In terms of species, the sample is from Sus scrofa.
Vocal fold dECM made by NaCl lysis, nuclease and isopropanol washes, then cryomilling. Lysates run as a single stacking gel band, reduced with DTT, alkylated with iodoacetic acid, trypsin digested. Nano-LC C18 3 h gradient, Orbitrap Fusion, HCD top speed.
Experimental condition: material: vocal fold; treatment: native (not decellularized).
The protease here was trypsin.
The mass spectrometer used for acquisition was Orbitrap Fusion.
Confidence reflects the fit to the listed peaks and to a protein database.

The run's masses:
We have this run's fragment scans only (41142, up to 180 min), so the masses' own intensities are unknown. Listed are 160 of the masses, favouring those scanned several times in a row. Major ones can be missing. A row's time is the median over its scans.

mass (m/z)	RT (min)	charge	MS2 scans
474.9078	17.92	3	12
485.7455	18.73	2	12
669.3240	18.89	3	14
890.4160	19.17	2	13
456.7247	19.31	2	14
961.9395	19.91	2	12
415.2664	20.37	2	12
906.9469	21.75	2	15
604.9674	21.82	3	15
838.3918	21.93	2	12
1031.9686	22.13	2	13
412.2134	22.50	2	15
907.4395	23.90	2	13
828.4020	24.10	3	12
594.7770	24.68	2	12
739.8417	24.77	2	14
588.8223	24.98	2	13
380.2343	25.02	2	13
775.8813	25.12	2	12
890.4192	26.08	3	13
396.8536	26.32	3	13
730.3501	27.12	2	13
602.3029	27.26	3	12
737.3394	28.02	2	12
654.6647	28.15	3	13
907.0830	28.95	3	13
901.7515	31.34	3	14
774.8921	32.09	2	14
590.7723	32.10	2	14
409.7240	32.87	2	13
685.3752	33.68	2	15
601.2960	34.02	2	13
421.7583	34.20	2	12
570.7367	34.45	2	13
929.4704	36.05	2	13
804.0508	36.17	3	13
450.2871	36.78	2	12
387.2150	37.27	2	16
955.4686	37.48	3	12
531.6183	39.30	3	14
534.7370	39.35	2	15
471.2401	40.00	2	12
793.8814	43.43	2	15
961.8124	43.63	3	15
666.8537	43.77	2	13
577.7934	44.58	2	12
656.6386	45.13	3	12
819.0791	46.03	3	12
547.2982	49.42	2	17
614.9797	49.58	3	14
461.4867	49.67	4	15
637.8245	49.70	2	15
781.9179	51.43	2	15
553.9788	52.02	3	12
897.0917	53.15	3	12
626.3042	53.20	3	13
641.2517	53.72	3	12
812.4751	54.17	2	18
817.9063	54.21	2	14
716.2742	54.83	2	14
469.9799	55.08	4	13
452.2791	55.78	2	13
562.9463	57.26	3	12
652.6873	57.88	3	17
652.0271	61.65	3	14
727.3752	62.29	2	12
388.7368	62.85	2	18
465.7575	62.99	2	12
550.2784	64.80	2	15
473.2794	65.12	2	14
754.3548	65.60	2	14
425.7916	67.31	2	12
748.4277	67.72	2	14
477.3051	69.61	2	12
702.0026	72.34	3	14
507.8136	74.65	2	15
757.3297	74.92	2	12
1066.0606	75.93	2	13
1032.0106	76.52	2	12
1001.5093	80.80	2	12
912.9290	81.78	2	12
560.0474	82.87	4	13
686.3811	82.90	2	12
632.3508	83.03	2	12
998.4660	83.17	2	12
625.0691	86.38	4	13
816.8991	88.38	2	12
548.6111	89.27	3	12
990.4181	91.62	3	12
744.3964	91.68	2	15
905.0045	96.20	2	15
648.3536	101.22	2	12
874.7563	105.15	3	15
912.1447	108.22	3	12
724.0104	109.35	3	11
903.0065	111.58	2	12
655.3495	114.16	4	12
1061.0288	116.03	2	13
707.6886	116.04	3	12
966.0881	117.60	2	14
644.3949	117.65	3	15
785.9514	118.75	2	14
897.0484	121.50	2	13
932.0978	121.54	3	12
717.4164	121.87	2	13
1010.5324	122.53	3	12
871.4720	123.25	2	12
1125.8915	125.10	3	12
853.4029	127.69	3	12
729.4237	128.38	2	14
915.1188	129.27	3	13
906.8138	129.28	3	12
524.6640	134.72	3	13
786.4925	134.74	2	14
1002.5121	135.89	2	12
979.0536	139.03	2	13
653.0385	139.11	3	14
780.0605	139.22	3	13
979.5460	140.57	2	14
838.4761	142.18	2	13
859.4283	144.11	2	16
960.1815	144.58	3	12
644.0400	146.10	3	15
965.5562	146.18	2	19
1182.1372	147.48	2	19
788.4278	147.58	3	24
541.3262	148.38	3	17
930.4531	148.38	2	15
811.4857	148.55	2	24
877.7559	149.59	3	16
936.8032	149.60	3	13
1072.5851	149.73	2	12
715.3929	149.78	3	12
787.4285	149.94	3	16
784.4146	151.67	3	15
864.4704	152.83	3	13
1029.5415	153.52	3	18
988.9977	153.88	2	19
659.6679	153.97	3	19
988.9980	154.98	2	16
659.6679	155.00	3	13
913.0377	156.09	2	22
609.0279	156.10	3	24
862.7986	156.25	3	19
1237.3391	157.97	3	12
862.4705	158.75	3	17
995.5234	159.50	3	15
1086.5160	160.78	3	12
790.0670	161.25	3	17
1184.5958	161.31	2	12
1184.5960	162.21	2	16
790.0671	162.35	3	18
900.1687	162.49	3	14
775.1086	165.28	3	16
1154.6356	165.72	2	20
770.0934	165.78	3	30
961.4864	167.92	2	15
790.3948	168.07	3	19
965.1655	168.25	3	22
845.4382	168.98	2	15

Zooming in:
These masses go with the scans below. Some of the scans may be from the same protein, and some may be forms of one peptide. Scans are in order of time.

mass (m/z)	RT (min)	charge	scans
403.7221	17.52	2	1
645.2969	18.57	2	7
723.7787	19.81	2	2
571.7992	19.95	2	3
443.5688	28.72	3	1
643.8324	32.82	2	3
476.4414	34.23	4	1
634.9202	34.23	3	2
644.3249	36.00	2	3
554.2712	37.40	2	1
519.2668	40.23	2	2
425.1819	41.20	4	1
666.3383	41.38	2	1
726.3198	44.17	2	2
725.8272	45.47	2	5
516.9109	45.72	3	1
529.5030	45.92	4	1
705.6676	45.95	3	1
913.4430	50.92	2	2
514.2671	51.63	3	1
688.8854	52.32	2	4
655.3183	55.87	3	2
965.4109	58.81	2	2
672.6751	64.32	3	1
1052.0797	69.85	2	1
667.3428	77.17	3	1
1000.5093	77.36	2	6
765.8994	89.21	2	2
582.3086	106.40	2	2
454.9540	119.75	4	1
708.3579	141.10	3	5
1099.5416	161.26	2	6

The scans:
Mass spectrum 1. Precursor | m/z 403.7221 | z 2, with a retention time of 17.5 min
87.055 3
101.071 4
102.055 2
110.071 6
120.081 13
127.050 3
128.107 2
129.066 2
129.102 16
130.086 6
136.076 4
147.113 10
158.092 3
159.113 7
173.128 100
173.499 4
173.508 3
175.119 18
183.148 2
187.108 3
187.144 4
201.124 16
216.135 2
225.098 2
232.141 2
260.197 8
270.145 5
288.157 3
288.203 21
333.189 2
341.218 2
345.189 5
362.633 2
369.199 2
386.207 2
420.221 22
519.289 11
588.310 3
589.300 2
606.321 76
Peptide call: SISVSSAR
Reliability: 0.98
Interpreted peaks:
  158.092 y_1-NH3
  159.113 internal-SV-CO
  173.128 a_2
  175.119 y_1
  187.108 internal-SV
  201.124 b_2
  270.145 b_3-H2O
  288.157 b_3
  333.189 y_3
  420.221 y_4
  519.289 y_5
  588.310 y_6-H2O
  589.300 y_6-NH3
  606.321 y_6

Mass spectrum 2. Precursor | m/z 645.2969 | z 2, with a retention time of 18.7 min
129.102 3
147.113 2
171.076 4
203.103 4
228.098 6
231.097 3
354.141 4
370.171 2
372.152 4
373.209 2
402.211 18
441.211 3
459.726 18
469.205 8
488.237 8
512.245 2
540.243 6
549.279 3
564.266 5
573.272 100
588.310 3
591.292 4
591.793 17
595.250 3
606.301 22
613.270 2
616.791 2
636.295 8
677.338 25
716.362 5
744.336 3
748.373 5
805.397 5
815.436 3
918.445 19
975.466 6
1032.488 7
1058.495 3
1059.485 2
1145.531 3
Peptide call: none found

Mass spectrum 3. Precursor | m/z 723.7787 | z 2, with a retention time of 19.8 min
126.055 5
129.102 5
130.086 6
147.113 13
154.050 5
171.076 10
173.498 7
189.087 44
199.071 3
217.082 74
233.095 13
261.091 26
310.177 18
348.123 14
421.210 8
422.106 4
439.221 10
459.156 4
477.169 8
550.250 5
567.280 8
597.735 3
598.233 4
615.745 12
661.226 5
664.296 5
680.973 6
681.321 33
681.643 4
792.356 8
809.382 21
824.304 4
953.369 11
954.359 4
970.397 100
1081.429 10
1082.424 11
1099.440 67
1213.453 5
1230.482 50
Peptide call: SEMEC[+58.0055]QNQEYK
Reliability: 0.99
Interpreted peaks:
  129.102 y_1-H2O
  130.086 y_1-NH3
  147.113 y_1
  189.087 a_2
  199.071 b_2-H2O
  217.082 b_2
  233.095 internal-EM-CO
  261.091 internal-EM
  310.177 y_2
  348.123 b_3
  421.210 y_3-H2O
  422.106 internal-MEC[+58.0055]
  439.221 y_3
  459.156 b_4-H2O
  477.169 b_4
  550.250 y_4-NH3
  567.280 y_4
  615.745 y_9^2+
  664.296 y_5-NH3
  681.321 y_5
  792.356 y_6-NH3
  809.382 y_6
  953.369 y_7-NH3
  970.397 y_7
  1081.429 y_8-H2O
  1082.424 y_8-H2O iso1
  1099.440 y_8
  1213.453 y_9-NH3
  1230.482 y_9

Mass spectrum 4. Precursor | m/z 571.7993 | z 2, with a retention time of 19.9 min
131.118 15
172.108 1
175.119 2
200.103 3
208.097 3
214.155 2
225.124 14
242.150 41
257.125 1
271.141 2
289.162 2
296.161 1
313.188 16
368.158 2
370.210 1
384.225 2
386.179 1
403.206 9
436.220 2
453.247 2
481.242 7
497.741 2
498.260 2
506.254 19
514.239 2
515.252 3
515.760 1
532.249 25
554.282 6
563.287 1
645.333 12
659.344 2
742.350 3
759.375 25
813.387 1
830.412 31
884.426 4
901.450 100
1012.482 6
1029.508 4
Peptide call: IQAANIENNR
Reliability: 0.99
Interpreted peaks:
  172.108 internal-QA-CO
  175.119 y_1
  200.103 internal-QA
  214.155 a_2
  225.124 b_2-NH3
  242.150 b_2
  257.125 internal-AAN
  271.141 internal-QAA
  289.162 y_2
  296.161 b_3-NH3
  313.188 b_3
  370.210 internal-AANI
  384.225 b_4
  386.179 y_3-NH3
  403.206 y_3
  481.242 b_5-NH3
  506.254 y_9-H2O^2+
  514.239 y_4-H2O
  532.249 y_4
  563.287 prec-NH3^2+
  645.333 y_5
  742.350 y_6-NH3
  759.375 y_6
  813.387 y_7-NH3
  830.412 y_7
  884.426 y_8-NH3
  901.450 y_8
  1012.482 y_9-NH3
  1029.508 y_9

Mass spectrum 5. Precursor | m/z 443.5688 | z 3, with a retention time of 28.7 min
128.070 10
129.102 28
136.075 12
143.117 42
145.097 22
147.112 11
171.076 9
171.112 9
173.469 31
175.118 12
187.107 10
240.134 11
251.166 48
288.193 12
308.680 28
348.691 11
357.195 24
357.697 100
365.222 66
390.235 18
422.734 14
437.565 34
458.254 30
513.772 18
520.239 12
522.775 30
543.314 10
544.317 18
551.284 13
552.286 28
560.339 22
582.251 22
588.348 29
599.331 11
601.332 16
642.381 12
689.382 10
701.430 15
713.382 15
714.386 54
Peptide call: QGVEADIN[+0.9840]GLRR
Reliability: 0.98
Interpreted peaks:
  175.118 y_1
  251.166 y_4^2+
  308.680 y_5^2+
  365.222 y_6^2+
  422.734 y_7^2+
  437.565 prec-H2O^3+
  458.254 y_8^2+
  513.772 y_9-H2O^2+
  522.775 y_9^2+
  582.251 b_6-H2O
  599.331 y_5-NH3

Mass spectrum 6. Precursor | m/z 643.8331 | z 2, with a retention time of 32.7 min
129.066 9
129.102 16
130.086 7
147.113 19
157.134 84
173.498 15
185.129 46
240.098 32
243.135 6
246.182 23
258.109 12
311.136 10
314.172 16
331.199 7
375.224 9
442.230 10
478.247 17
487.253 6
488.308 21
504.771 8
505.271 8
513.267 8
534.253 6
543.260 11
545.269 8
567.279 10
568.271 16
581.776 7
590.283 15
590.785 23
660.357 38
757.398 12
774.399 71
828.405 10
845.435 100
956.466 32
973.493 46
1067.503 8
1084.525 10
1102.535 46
Peptide call: ALEQANGDLEVK
Reliability: 0.99
Interpreted peaks:
  129.102 y_1-H2O
  130.086 y_1-NH3
  147.113 y_1
  157.134 a_2
  185.129 b_2
  240.098 internal-EQ-H2O
  243.135 internal-LE
  246.182 y_2
  258.109 internal-EQ
  314.172 b_3
  375.224 y_3
  442.230 b_4
  478.247 y_9-H2O^2+
  487.253 y_9^2+
  488.308 y_4
  513.267 b_5
  543.260 y_10-NH3^2+
  660.357 y_6
  774.399 y_7
  828.405 y_8-NH3
  845.435 y_8
  956.466 y_9-NH3
  973.493 y_9
  1084.525 y_10-H2O
  1102.535 y_10

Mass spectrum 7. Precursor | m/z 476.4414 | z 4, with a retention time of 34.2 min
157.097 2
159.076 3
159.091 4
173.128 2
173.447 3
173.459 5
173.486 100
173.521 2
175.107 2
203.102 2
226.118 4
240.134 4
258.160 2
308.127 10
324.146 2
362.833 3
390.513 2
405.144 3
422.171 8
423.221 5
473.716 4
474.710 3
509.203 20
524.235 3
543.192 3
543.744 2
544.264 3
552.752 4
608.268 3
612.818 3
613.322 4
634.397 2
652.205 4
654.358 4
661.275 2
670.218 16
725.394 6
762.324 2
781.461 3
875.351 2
Peptide call: GTVWHKDC[+58.0055]FTC[+58.0055]SNC[+58.0055]K
Reliability: 0.90
Interpreted peaks:
  159.076 b_2
  159.091 imm(W)
  240.134 b_3-H2O
  308.127 y_2
  405.144 y_3-NH3
  422.171 y_3
  509.203 y_4
  608.268 b_10-H2O^2+
  652.205 y_5-H2O
  670.218 y_5

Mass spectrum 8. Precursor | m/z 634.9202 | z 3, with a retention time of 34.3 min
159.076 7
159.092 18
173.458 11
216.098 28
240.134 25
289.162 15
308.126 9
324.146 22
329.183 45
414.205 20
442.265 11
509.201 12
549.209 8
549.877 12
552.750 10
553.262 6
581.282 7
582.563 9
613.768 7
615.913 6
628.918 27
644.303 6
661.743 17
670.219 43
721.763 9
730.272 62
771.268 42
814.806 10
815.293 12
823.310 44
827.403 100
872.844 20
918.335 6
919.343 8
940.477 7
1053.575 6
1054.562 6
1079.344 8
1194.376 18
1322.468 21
Same neutral mass as scan 7, in a different charge state and at about the same time. Shared peaks include that scan's b_2, y_2, y_4 and y_5.
Peptide call: GTVWHKDC[+58.0055]FTC[+58.0055]SNC[+58.0055]K
Reliability: 0.99
Interpreted peaks:
  159.076 b_2
  159.092 imm(W)
  240.134 b_3-H2O
  308.126 y_2
  324.146 internal-WH
  509.201 y_4
  549.209 y_12^3+
  581.282 b_5
  615.913 y_14^3+
  628.918 prec-H2O^3+
  661.743 y_10^2+
  670.219 y_5
  721.763 y_11-NH3^2+
  730.272 y_11^2+
  771.268 y_6
  814.806 y_12-NH3^2+
  823.310 y_12^2+
  872.844 y_13^2+
  918.335 y_7
  1079.344 y_8
  1194.376 y_9
  1322.468 y_10

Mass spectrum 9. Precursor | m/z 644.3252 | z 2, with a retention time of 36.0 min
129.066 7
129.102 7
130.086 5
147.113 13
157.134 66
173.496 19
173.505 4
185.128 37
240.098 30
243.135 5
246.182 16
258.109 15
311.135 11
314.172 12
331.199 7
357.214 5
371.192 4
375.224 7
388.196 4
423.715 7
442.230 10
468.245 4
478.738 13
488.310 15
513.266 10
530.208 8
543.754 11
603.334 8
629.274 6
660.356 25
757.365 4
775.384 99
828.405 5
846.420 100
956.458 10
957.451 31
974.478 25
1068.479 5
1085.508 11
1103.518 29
Relative to scan 6, the neutral mass is about 0.98 Da heavier. Recurring here: that scan's b_3, b_4, b_5, y_1, y_2, y_3, y_4 and y_6. Shifted by that mass: that scan's y_7 to 775.384, y_8 to 846.420, y_9 to 974.478, y_10 to 1103.518.
Peptide call: ALEQAN[+0.9840]GDLEVK
Reliability: 0.99
Interpreted peaks:
  129.102 y_1-H2O
  130.086 y_1-NH3
  147.113 y_1
  157.134 a_2
  185.128 b_2
  240.098 internal-EQ-H2O
  243.135 internal-LE
  246.182 y_2
  258.109 internal-EQ
  314.172 b_3
  357.214 y_3-H2O
  371.192 internal-LEQ
  375.224 y_3
  388.196 y_7^2+
  423.715 y_8^2+
  442.230 b_4
  478.738 y_9-H2O^2+
  488.310 y_4
  513.266 b_5
  543.754 y_10-NH3^2+
  603.334 y_5
  660.356 y_6
  775.384 y_7
  828.405 y_8-H2O
  846.420 y_8
  957.451 y_9-NH3
  974.478 y_9
  1085.508 y_10-H2O
  1103.518 y_10

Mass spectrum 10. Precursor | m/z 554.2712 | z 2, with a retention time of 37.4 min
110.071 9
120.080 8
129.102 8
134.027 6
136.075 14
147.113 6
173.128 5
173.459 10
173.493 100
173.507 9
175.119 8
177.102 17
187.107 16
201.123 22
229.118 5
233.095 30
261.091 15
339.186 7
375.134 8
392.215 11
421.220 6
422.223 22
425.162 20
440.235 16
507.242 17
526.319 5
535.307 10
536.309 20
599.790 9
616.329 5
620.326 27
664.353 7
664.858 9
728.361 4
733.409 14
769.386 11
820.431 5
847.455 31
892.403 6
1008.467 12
Peptide call: VC[+58.0055]NLIDSGTK
Reliability: 0.99
Interpreted peaks:
  129.102 y_1-H2O
  147.113 y_1
  233.095 a_2
  261.091 b_2
  375.134 b_3
  392.215 y_4
  507.242 y_5
  620.326 y_6
  733.409 y_7
  847.455 y_8
  1008.467 y_9

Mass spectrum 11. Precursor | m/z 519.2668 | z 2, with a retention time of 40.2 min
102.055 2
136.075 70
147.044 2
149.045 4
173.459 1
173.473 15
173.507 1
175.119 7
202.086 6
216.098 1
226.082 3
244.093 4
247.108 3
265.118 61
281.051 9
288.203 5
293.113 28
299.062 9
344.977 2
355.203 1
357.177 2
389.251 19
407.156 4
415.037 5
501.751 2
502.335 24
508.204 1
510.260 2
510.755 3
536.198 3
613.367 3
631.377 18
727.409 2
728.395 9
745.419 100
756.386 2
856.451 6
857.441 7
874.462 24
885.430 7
Peptide call: YENELTLR
Reliability: 0.99
Interpreted peaks:
  102.055 imm(E)
  136.075 imm(Y)
  175.119 y_1
  216.098 internal-EN-CO
  226.082 internal-EN-H2O
  244.093 internal-EN
  265.118 a_2
  288.203 y_2
  293.113 b_2
  357.177 internal-NEL
  389.251 y_3
  407.156 b_3
  502.335 y_4
  508.204 a_4
  510.260 prec-H2O^2+
  510.755 prec-NH3^2+
  536.198 b_4
  613.367 y_5-H2O
  631.377 y_5
  727.409 y_6-H2O
  728.395 y_6-NH3
  745.419 y_6
  856.451 y_7-H2O
  857.441 y_7-NH3
  874.462 y_7

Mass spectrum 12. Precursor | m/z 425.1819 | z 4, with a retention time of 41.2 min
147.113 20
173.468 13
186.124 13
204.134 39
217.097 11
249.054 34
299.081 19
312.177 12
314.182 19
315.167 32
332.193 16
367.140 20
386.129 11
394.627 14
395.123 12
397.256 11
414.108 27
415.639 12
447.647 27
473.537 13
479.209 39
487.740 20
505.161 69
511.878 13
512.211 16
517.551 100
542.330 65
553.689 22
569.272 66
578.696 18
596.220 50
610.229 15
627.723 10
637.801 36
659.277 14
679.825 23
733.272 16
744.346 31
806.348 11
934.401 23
Peptide call: FDC[+58.0055]HYC[+58.0055]RDPLQGK
Reliability: 0.99
Interpreted peaks:
  147.113 y_1
  186.124 y_2-H2O
  204.134 y_2
  299.081 internal-C[+58.0055]H
  314.182 y_3-H2O
  315.167 y_3-NH3
  332.193 y_3
  386.129 b_8^3+
  414.108 internal-DC[+58.0055]H
  479.209 y_11^3+
  487.740 y_8^2+
  517.551 y_12^3+
  542.330 y_5
  569.272 y_9^2+
  578.696 b_8^2+
  637.801 y_10^2+

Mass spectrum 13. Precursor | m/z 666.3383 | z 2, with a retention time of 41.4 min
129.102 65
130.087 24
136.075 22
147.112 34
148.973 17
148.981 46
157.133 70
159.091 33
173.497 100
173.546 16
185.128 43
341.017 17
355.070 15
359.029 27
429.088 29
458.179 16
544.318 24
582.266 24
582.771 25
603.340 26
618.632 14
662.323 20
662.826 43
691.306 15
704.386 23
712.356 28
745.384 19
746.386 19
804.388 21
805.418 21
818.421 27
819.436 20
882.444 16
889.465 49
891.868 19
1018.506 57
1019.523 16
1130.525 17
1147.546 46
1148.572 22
Peptide call: ALEEANTDLEVK
Reliability: 0.99
Interpreted peaks:
  129.102 y_1-H2O
  130.087 y_1-NH3
  147.112 y_1
  157.133 a_2
  185.128 b_2
  603.340 y_5
  704.386 y_6
  818.421 y_7
  889.465 y_8
  1018.506 y_9
  1130.525 y_10-NH3
  1147.546 y_10

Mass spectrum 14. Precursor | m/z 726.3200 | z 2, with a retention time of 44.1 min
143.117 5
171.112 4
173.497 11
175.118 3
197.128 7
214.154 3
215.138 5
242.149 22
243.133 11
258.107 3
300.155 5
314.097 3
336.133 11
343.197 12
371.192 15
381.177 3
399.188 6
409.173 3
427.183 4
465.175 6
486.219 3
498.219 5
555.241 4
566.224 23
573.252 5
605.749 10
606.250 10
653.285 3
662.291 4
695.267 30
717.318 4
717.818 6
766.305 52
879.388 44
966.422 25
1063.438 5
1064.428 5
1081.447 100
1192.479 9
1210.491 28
Peptide call: AGLEN[+0.9840]SLAETEC[+58.0055]R
Reliability: 0.99
Interpreted peaks:
  143.117 internal-GL-CO
  171.112 internal-GL
  175.118 y_1
  214.154 a_3
  215.138 internal-LE-CO
  242.149 b_3
  243.133 internal-LE
  300.155 internal-GLE
  336.133 y_2
  343.197 a_4
  371.192 b_4
  465.175 y_3
  486.219 b_5
  555.241 b_6-H2O
  566.224 y_4
  573.252 b_6
  605.749 y_10^2+
  606.250 y_10^2+ iso1
  653.285 y_11-H2O^2+
  662.291 y_11^2+
  695.267 y_5
  717.318 prec-H2O^2+
  717.818 prec-H2O^2+ iso1
  766.305 y_6
  879.388 y_7
  966.422 y_8
  1063.438 y_9-H2O
  1064.428 y_9-NH3
  1081.447 y_9
  1192.479 y_10-H2O
  1210.491 y_10

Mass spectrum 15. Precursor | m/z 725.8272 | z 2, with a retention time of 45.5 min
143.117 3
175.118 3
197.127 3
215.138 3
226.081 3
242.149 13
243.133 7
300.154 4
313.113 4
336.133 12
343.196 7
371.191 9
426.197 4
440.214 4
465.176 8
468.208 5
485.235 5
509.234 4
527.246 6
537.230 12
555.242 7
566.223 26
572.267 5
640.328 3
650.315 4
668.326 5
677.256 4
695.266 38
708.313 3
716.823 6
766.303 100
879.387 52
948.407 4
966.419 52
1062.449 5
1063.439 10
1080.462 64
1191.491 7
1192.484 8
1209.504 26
Compared with scan 14, this peptide measures about 0.99 Da lighter. Shared peaks include that scan's y_1, y_2, y_3, y_4, y_5, y_6, y_7 and y_8. Shifted by that mass: scan 14's b_5 to 485.235, b_6 to 572.267, y_9 to 1080.462, y_10 to 1209.504.
Peptide call: AGLENSLAETEC[+58.0055]R
Reliability: 0.99
Interpreted peaks:
  175.118 y_1
  215.138 internal-LE-CO
  242.149 b_3
  243.133 internal-LE
  300.154 internal-GLE
  336.133 y_2
  343.196 a_4
  371.191 b_4
  465.176 y_3
  468.208 b_5-NH3
  485.235 b_5
  555.242 b_6-NH3
  566.223 y_4
  572.267 b_6
  668.326 b_7-NH3
  677.256 y_5-H2O
  695.266 y_5
  716.823 prec-H2O^2+
  766.303 y_6
  879.387 y_7
  948.407 y_8-H2O
  966.419 y_8
  1062.449 y_9-H2O
  1063.439 y_9-NH3
  1080.462 y_9
  1191.491 y_10-H2O
  1192.484 y_10-NH3
  1209.504 y_10

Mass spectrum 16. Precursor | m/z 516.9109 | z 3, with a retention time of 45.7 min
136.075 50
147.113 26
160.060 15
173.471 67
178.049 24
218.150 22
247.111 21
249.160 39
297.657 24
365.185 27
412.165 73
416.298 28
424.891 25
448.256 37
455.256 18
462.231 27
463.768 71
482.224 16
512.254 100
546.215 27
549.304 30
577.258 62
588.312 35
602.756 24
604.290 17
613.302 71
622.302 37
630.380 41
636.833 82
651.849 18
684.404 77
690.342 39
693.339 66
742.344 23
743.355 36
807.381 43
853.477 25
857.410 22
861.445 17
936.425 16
Peptide call: C[+58.0055]LHPLANETFM[+15.9949]AK
Reliability: 0.99
Interpreted peaks:
  147.113 y_1
  218.150 y_2
  247.111 a_2
  365.185 y_3
  412.165 b_3
  448.256 y_4-CH4SO
  512.254 y_4
  549.304 y_5-CH4SO
  604.290 b_5-H2O
  613.302 y_5
  622.302 b_5
  693.339 b_6
  742.344 y_6
  807.381 b_7
  936.425 b_8

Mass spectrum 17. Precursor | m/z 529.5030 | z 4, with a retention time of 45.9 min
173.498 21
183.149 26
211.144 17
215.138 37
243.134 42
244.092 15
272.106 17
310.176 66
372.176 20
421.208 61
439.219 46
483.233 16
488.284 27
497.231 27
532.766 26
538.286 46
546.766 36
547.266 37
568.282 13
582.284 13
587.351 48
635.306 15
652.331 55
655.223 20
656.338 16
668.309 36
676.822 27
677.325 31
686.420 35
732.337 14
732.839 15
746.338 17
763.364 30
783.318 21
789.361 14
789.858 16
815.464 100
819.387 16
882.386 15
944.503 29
Peptide call: C[+58.0055]KGC[+58.0055]FKPIVAGDQNVEYK
Reliability: 0.99
Interpreted peaks:
  183.149 internal-PI-CO
  211.144 internal-PI
  244.092 internal-DQ
  272.106 b_2-H2O
  310.176 y_2
  421.208 y_3-H2O
  439.219 y_3
  497.231 b_8^2+
  538.286 y_4
  546.766 b_9^2+
  547.266 b_9^2+ iso1
  582.284 b_10^2+
  635.306 y_5-NH3
  652.331 y_5
  655.223 b_5
  668.309 b_12^2+
  732.337 b_13^2+
  732.839 b_13^2+ iso1
  763.364 y_6-NH3
  783.318 b_6
  789.361 b_14^2+
  789.858 b_14^2+ iso1

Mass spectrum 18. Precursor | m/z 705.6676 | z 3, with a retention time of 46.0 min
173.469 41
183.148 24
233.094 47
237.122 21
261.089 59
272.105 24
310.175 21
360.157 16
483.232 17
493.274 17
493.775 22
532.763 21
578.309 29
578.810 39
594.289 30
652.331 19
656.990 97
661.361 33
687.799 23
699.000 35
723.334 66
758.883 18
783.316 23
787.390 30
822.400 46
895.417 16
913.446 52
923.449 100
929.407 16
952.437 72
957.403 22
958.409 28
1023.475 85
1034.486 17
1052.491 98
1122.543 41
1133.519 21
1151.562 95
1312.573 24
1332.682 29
The same neutral mass as scan 17, at another charge and at about the same time. Recurring here: scan 17's b_6, y_2 and y_5.
Peptide call: C[+58.0055]KGC[+58.0055]FKPIVAGDQNVEYK
Reliability: 0.90
Interpreted peaks:
  272.105 b_2-H2O
  310.175 y_2
  652.331 y_5
  723.334 b_13-H2O^2+
  783.316 b_6
  895.417 y_7
  913.446 y_16^2+
  952.437 y_8
  1023.475 y_9
  1122.543 y_10
  1332.682 y_12
Further peaks fit a co-eluting peptide: VC[+58.0055]VETVESGAMTK, 2+, precursor 706.33. Ions: b_2 261.089, b_3 360.157, y_6 594.289, y_8 822.400, y_9 923.449, y_10 1052.491, y_11 1151.562, y_12 1312.573

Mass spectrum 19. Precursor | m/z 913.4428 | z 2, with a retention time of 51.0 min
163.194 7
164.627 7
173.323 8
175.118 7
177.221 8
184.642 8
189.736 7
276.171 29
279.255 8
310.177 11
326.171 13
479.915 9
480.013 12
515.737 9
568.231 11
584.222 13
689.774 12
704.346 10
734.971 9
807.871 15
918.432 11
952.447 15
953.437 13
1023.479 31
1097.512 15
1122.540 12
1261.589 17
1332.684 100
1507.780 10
Compared with scan 18, the neutral mass is about 289.11 Da lighter. Recurring here: that scan's y_2, y_8, y_9, y_10 and y_12.
Peptide call: GC[+58.0055]FKPIVAGDQNVEYK
Reliability: 0.90
Interpreted peaks:
  276.171 internal-FK
  310.177 y_2
  704.346 b_6
  952.447 y_8
  1023.479 y_9
  1122.540 y_10
  1332.684 y_12

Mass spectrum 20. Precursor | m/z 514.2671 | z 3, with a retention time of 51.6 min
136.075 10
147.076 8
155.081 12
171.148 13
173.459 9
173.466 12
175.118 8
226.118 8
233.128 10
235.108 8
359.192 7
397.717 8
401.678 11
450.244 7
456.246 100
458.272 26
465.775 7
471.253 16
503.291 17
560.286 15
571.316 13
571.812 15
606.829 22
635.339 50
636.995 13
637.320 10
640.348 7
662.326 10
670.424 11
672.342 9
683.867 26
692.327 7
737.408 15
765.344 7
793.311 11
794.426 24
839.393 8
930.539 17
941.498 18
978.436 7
Peptide call: SSPGASLFGPHSIAGR
Reliability: 0.99
Interpreted peaks:
  147.076 a_2
  175.118 y_1
  226.118 internal-PGA
  397.717 y_8^2+
  456.246 y_14^3+
  471.253 y_9^2+
  503.291 y_5
  571.316 y_11^2+
  606.829 y_12^2+
  635.339 y_13^2+
  640.348 y_6
  683.867 y_14^2+
  737.408 y_7
  794.426 y_8
  941.498 y_9

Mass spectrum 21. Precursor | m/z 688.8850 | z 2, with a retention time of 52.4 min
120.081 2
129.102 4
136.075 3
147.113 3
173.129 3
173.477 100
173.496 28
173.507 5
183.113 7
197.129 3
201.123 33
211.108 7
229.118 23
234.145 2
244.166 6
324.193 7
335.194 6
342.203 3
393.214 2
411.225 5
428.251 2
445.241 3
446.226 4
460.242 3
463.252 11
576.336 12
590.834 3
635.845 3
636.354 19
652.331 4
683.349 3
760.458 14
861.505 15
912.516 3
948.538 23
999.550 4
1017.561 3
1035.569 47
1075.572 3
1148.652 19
Peptide call: EVISSTALIQTSK
Reliability: 0.99
Interpreted peaks:
  129.102 y_1-H2O
  147.113 y_1
  201.123 a_2
  211.108 b_2-H2O
  229.118 b_2
  234.145 y_2
  324.193 b_3-H2O
  335.194 y_3
  342.203 b_3
  411.225 b_4-H2O
  445.241 y_4-H2O
  446.226 y_4-NH3
  463.252 y_4
  576.336 y_5
  760.458 y_7
  861.505 y_8
  948.538 y_9
  1017.561 y_10-H2O
  1035.569 y_10
  1148.652 y_11

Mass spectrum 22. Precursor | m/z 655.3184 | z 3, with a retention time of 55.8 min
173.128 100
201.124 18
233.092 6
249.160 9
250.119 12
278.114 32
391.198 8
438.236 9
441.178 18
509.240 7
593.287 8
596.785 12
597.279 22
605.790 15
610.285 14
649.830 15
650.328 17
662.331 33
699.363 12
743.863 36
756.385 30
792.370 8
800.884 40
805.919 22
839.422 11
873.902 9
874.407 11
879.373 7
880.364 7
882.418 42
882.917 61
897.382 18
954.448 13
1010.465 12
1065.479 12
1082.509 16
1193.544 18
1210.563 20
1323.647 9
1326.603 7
Peptide call: SLYNYIQQDTKGDYQK
Reliability: 0.99
Interpreted peaks:
  173.128 a_2
  201.124 b_2
  250.119 internal-YN-CO
  278.114 internal-YN
  391.198 internal-LYN
  438.236 y_3
  441.178 internal-YNY
  596.785 y_10-H2O^2+
  597.279 y_10-NH3^2+
  605.790 y_10^2+
  610.285 y_5
  662.331 y_11^2+
  743.863 y_12^2+
  792.370 y_13-NH3^2+
  800.884 y_13^2+
  839.422 y_7
  873.902 y_14-NH3^2+
  874.407 y_14-NH3^2+ iso1
  882.418 y_14^2+
  882.917 y_14^2+ iso1
  954.448 y_8
  1065.479 y_9-NH3
  1082.509 y_9
  1193.544 y_10-NH3
  1210.563 y_10
  1323.647 y_11

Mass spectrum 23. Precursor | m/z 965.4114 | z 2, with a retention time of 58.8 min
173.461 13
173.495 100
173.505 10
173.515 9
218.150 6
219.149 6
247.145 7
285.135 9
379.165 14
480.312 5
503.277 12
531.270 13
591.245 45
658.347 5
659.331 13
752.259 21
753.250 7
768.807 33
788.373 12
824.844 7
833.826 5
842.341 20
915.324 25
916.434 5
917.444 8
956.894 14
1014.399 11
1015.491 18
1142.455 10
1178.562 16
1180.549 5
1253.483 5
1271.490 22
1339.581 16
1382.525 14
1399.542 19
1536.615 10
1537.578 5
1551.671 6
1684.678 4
Peptide call: FVFHQEQVYC[+58.0055]PDC[+58.0055]AK
Reliability: 0.99
Interpreted peaks:
  218.150 y_2
  219.149 a_2
  247.145 b_2
  285.135 internal-FH
  379.165 y_3
  503.277 a_4
  531.270 b_4
  591.245 y_5
  659.331 b_5
  752.259 y_6
  768.807 y_12^2+
  788.373 b_6
  833.826 y_13-NH3^2+
  842.341 y_13^2+
  915.324 y_7
  916.434 b_7
  956.894 prec-NH3^2+
  1014.399 y_8
  1015.491 b_8
  1142.455 y_9
  1178.562 b_9
  1253.483 y_10-H2O
  1271.490 y_10
  1339.581 b_10
  1382.525 y_11-NH3
  1399.542 y_11
  1536.615 y_12
  1551.671 b_12

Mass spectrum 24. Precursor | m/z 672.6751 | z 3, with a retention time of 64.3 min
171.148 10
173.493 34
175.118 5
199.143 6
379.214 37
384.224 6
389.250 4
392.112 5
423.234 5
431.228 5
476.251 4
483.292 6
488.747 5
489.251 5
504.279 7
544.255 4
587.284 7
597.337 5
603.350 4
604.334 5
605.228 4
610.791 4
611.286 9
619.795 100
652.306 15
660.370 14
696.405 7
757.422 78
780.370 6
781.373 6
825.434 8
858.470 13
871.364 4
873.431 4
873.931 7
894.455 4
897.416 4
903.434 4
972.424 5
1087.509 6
Peptide call: VVGQVNVEM[+15.9949]DATPGVDLTR
Reliability: 0.99
Interpreted peaks:
  171.148 a_2
  175.118 y_1
  199.143 b_2
  379.214 y_7^2+
  384.224 b_4
  389.250 y_3
  392.112 internal-EM[+15.9949]D
  483.292 b_5
  504.279 y_4
  587.284 y_11-H2O^2+
  597.337 b_6
  603.350 y_5
  652.306 y_12-NH3^2+
  660.370 y_6
  696.405 b_7
  757.422 y_7
  825.434 b_8
  858.470 y_8
  1087.509 b_10

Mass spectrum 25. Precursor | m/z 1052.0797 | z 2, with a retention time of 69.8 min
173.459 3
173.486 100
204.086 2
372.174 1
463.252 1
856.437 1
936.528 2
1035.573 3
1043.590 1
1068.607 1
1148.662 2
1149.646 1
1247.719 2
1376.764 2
Compared with scan 21, the neutral mass is about 726.39 Da heavier. Recurring here: scan 21's y_4, y_10 and y_11. Moved by the same mass: scan 21's b_3 to 1068.607 (b_9 here).
Peptide call: IEELNKEVISSTALIQTSK
Reliability: 0.90
Interpreted peaks:
  372.174 b_3
  463.252 y_4
  856.437 b_7
  1035.573 y_10
  1068.607 b_9
  1148.662 y_11
  1247.719 y_12
  1376.764 y_13

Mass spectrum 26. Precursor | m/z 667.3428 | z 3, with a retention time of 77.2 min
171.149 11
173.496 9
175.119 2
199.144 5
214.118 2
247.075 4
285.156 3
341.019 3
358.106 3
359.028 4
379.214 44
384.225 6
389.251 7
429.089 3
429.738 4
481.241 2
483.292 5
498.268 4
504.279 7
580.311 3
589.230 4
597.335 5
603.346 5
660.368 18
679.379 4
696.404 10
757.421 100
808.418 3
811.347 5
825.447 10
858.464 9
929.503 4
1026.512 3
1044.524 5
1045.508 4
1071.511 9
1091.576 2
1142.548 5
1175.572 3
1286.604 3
Relative to scan 24, this peptide measures about 16.00 Da lighter. The peaks in common include scan 24's y_1, y_3, y_4, y_5, y_6, y_7, y_7^2+ and y_8. Moved by the same mass: scan 24's b_10 to 1071.511.
Peptide call: VVGQVNVEMDATPGVDLTR
Reliability: 0.99
Interpreted peaks:
  171.149 a_2
  175.119 y_1
  199.144 b_2
  214.118 internal-VN
  247.075 internal-MD
  285.156 internal-VGQ
  379.214 y_7^2+
  384.225 b_4
  389.251 y_3
  429.738 y_8^2+
  483.292 b_5
  504.279 y_4
  580.311 b_6-NH3
  597.335 b_6
  603.346 y_5
  660.368 y_6
  679.379 b_7-NH3
  696.404 b_7
  757.421 y_7
  808.418 b_8-NH3
  825.447 b_8
  858.464 y_8
  929.503 y_9
  1026.512 y_10-H2O
  1044.524 y_10
  1071.511 b_10
  1142.548 b_11
  1175.572 y_11
  1286.604 y_12-H2O

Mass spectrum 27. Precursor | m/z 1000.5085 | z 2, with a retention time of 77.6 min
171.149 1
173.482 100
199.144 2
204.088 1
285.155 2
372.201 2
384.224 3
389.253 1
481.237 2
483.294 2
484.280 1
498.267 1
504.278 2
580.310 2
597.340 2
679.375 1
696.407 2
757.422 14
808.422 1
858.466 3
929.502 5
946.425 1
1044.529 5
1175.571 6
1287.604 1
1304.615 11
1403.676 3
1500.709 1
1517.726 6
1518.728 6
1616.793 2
The same neutral mass as scan 26, at another charge and at about the same time. Shared peaks include that scan's b_7, y_3, y_4, y_7, y_8, y_9, y_10 and y_11.
Peptide call: VVGQVNVEMDATPGVDLTR
Reliability: 0.99
Interpreted peaks:
  171.149 a_2
  199.144 b_2
  285.155 internal-VGQ
  384.224 b_4
  389.253 y_3
  483.294 b_5
  504.278 y_4
  580.310 b_6-NH3
  597.340 b_6
  679.375 b_7-NH3
  696.407 b_7
  757.422 y_7
  808.422 b_8-NH3
  858.466 y_8
  929.502 y_9
  1044.529 y_10
  1175.571 y_11
  1287.604 y_12-NH3
  1304.615 y_12
  1403.676 y_13
  1500.709 y_14-NH3
  1517.726 y_14
  1518.728 y_14 iso1
  1616.793 y_15

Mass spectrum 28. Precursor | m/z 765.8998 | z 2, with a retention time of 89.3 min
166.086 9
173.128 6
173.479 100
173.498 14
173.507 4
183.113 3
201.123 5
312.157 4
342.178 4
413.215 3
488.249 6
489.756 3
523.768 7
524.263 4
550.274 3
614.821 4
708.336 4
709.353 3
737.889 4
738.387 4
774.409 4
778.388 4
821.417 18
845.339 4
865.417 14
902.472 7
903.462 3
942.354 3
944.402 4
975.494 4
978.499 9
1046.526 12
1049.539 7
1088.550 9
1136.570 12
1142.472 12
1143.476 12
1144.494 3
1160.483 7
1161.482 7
Peptide call: VTEIWQELTQQR
Reliability: 0.90
Interpreted peaks:
  173.128 a_2
  183.113 b_2-H2O
  201.123 b_2
  312.157 b_3-H2O
  774.409 y_6
  902.472 y_7
  1088.550 y_8

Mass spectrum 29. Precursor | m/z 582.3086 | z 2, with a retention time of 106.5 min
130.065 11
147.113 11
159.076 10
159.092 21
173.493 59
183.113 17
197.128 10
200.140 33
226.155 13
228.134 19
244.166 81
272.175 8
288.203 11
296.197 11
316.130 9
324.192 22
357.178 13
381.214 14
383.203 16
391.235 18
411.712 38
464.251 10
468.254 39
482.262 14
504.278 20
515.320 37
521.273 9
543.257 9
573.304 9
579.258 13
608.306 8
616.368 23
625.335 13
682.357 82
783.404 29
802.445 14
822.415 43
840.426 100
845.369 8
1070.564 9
Peptide call: [-17.0265]-QVIGTGSFFPK
Reliability: 0.99
Interpreted peaks:
  147.113 y_1
  159.076 internal-GT
  183.113 a_2
  226.155 y_2-H2O
  244.166 y_2
  296.197 a_3
  324.192 b_3
  381.214 b_4
  383.203 y_7-H2O^2+
  391.235 y_3
  411.712 y_8-H2O^2+
  464.251 b_5-H2O
  468.254 y_9-H2O^2+
  482.262 b_5
  521.273 b_6-H2O
  573.304 prec-H2O^2+
  608.306 b_7-H2O
  625.335 y_5
  682.357 y_6
  783.404 y_7
  822.415 y_8-H2O
  840.426 y_8

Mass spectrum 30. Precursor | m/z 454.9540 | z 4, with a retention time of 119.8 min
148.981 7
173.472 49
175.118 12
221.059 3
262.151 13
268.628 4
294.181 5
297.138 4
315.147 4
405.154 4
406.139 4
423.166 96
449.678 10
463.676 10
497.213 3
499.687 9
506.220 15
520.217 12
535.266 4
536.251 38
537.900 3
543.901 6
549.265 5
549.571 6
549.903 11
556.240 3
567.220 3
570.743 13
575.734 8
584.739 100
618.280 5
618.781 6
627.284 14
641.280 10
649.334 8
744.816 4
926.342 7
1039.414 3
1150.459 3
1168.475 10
Peptide call: GLGTDEDSLIEIIC[+58.0055]SR with a calcium ion in place of two protons (+37.947 Da); the site is not settled
Reliability: 0.90
Interpreted peaks:
  175.118 y_1
  262.151 y_2
  268.628 y_4^2+
  405.154 y_3-H2O
  406.139 y_3-NH3
  423.166 y_3
  536.251 y_4
  649.334 y_5
  744.816 y_12^2+
  926.342 b_9
  1150.459 b_11-H2O
  1168.475 b_11

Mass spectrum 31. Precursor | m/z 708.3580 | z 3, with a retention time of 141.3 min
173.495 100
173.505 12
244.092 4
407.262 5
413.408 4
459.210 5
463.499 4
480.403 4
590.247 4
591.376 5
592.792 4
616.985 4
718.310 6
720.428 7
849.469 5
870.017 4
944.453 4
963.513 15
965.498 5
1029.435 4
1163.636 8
Peptide call: TDLEMQIESLNEELAFLK
Reliability: 0.99
Interpreted peaks:
  407.262 y_3
  459.210 b_4
  590.247 b_5
  591.376 y_5
  718.310 b_6
  720.428 y_6
  849.469 y_7
  963.513 y_8
  1163.636 y_10

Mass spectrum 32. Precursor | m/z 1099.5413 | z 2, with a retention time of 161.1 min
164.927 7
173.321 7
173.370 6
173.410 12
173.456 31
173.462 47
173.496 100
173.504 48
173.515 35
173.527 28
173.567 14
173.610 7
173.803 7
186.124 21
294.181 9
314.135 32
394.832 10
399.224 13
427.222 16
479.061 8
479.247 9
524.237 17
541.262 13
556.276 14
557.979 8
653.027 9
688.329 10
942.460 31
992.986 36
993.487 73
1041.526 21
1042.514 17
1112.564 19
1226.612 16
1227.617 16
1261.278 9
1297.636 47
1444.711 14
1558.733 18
Peptide call: NVPTDINFANAVSDALDFFK
Reliability: 0.99
Interpreted peaks:
  186.124 a_2
  294.181 y_2
  314.135 internal-PTD
  427.222 internal-PTDI
  541.262 internal-PTDIN
  556.276 y_4
  688.329 internal-PTDINF
  942.460 y_8
  992.986 y_18^2+
  993.487 y_18^2+ iso1
  1041.526 y_9
  1042.514 y_19^2+
  1112.564 y_10
  1226.612 y_11
  1227.617 y_11 iso1
  1297.636 y_12
  1444.711 y_13
  1558.733 y_14

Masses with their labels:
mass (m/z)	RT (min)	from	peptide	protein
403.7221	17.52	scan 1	SISVSSAR	a variant or close relative of KRT19
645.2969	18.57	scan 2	not assigned	-
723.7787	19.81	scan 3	SEMEC[+58.0055]QNQEYK	KRT19 (or a close relative)
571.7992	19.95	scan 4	IQAANIENNR	KRT19 (or a close relative)
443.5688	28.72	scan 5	QGVEADIN[+0.9840]GLRR	a variant or close relative of KRT19
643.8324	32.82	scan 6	ALEQANGDLEVK	a variant or close relative of KRT19
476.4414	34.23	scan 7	GTVWHKDC[+58.0055]FTC[+58.0055]SNC[+58.0055]K	Four and a half LIM domains protein 1 (F6PXR6)
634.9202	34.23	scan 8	GTVWHKDC[+58.0055]FTC[+58.0055]SNC[+58.0055]K	Four and a half LIM domains protein 1 (F6PXR6)
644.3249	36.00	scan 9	ALEQAN[+0.9840]GDLEVK	a variant or close relative of KRT19
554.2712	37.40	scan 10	VC[+58.0055]NLIDSGTK	ALDH6A1
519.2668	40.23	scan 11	YENELTLR	KRT19 (or a close relative)
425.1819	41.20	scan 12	FDC[+58.0055]HYC[+58.0055]RDPLQGK	Four and a half LIM domains protein 1 (F6PXR6)
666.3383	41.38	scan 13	ALEEANTDLEVK	KRT19 (or a close relative)
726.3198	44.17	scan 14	AGLEN[+0.9840]SLAETEC[+58.0055]R	KRT19 (or a close relative)
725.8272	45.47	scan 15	AGLENSLAETEC[+58.0055]R	KRT19 (or a close relative)
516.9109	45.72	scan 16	C[+58.0055]LHPLANETFM[+15.9949]AK	Four and a half LIM domains protein 1 (F6PXR6)
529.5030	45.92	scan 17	C[+58.0055]KGC[+58.0055]FKPIVAGDQNVEYK	Four and a half LIM domains protein 1 (F6PXR6)
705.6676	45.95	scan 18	C[+58.0055]KGC[+58.0055]FKPIVAGDQNVEYK	Four and a half LIM domains protein 1 (F6PXR6)
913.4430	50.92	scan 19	GC[+58.0055]FKPIVAGDQNVEYK	Four and a half LIM domains protein 1 (F6PXR6)
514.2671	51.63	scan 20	SSPGASLFGPHSIAGR	SOD3
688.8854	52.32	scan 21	EVISSTALIQTSK	KRT19 (or a close relative)
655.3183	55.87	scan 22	SLYNYIQQDTKGDYQK	ANXA2
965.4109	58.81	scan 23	FVFHQEQVYC[+58.0055]PDC[+58.0055]AK	Four and a half LIM domains protein 1 (F6PXR6)
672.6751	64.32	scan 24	VVGQVNVEM[+15.9949]DATPGVDLTR	KRT19 (or a close relative)
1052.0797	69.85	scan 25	IEELNKEVISSTALIQTSK	KRT19 (or a close relative)
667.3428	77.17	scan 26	VVGQVNVEMDATPGVDLTR	KRT19 (or a close relative)
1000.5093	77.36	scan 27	VVGQVNVEMDATPGVDLTR	KRT19 (or a close relative)
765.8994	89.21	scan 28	VTEIWQELTQQR	SOD3
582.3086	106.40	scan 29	[-17.0265]-QVIGTGSFFPK	Four and a half LIM domains protein 1 (F6PXR6)
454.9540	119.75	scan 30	GLGTDEDSLIEIIC[+58.0055]SR and a calcium ion in place of two protons (+37.947 Da), position not fixed by the fragments	ANXA2
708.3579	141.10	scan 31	TDLEMQIESLNEELAFLK	KRT19 (or a close relative)
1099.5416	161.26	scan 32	NVPTDINFANAVSDALDFFK	ENPP6

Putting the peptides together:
- Scans 1, 3, 4, 5, 6, 9, 11, 13, 14, 15, 21, 24, 25, 26, 27 and 31: 12 peptides of Keratin 19 (KRT19, A0A8D1DHP1) or of its close relatives.
- Scans 7, 8, 12, 16, 17, 18, 19, 23 and 29: 7 peptides of Four and a half LIM domains protein 1 (F6PXR6). These scans cover residues 49-61, 115-127, 145-188 and 308-322 of its 324 residues.
- Scans 20 and 28: 2 peptides of Superoxide dismutase [Cu-Zn] (SOD3, A0A8D0QL78). These scans cover residues 101-112 and 224-239 of its 303 residues.
- Scans 22 and 30: 2 peptides of Annexin A2 (ANXA2, P19620). These scans cover residues 120-135 and 314-329 of its 339 residues.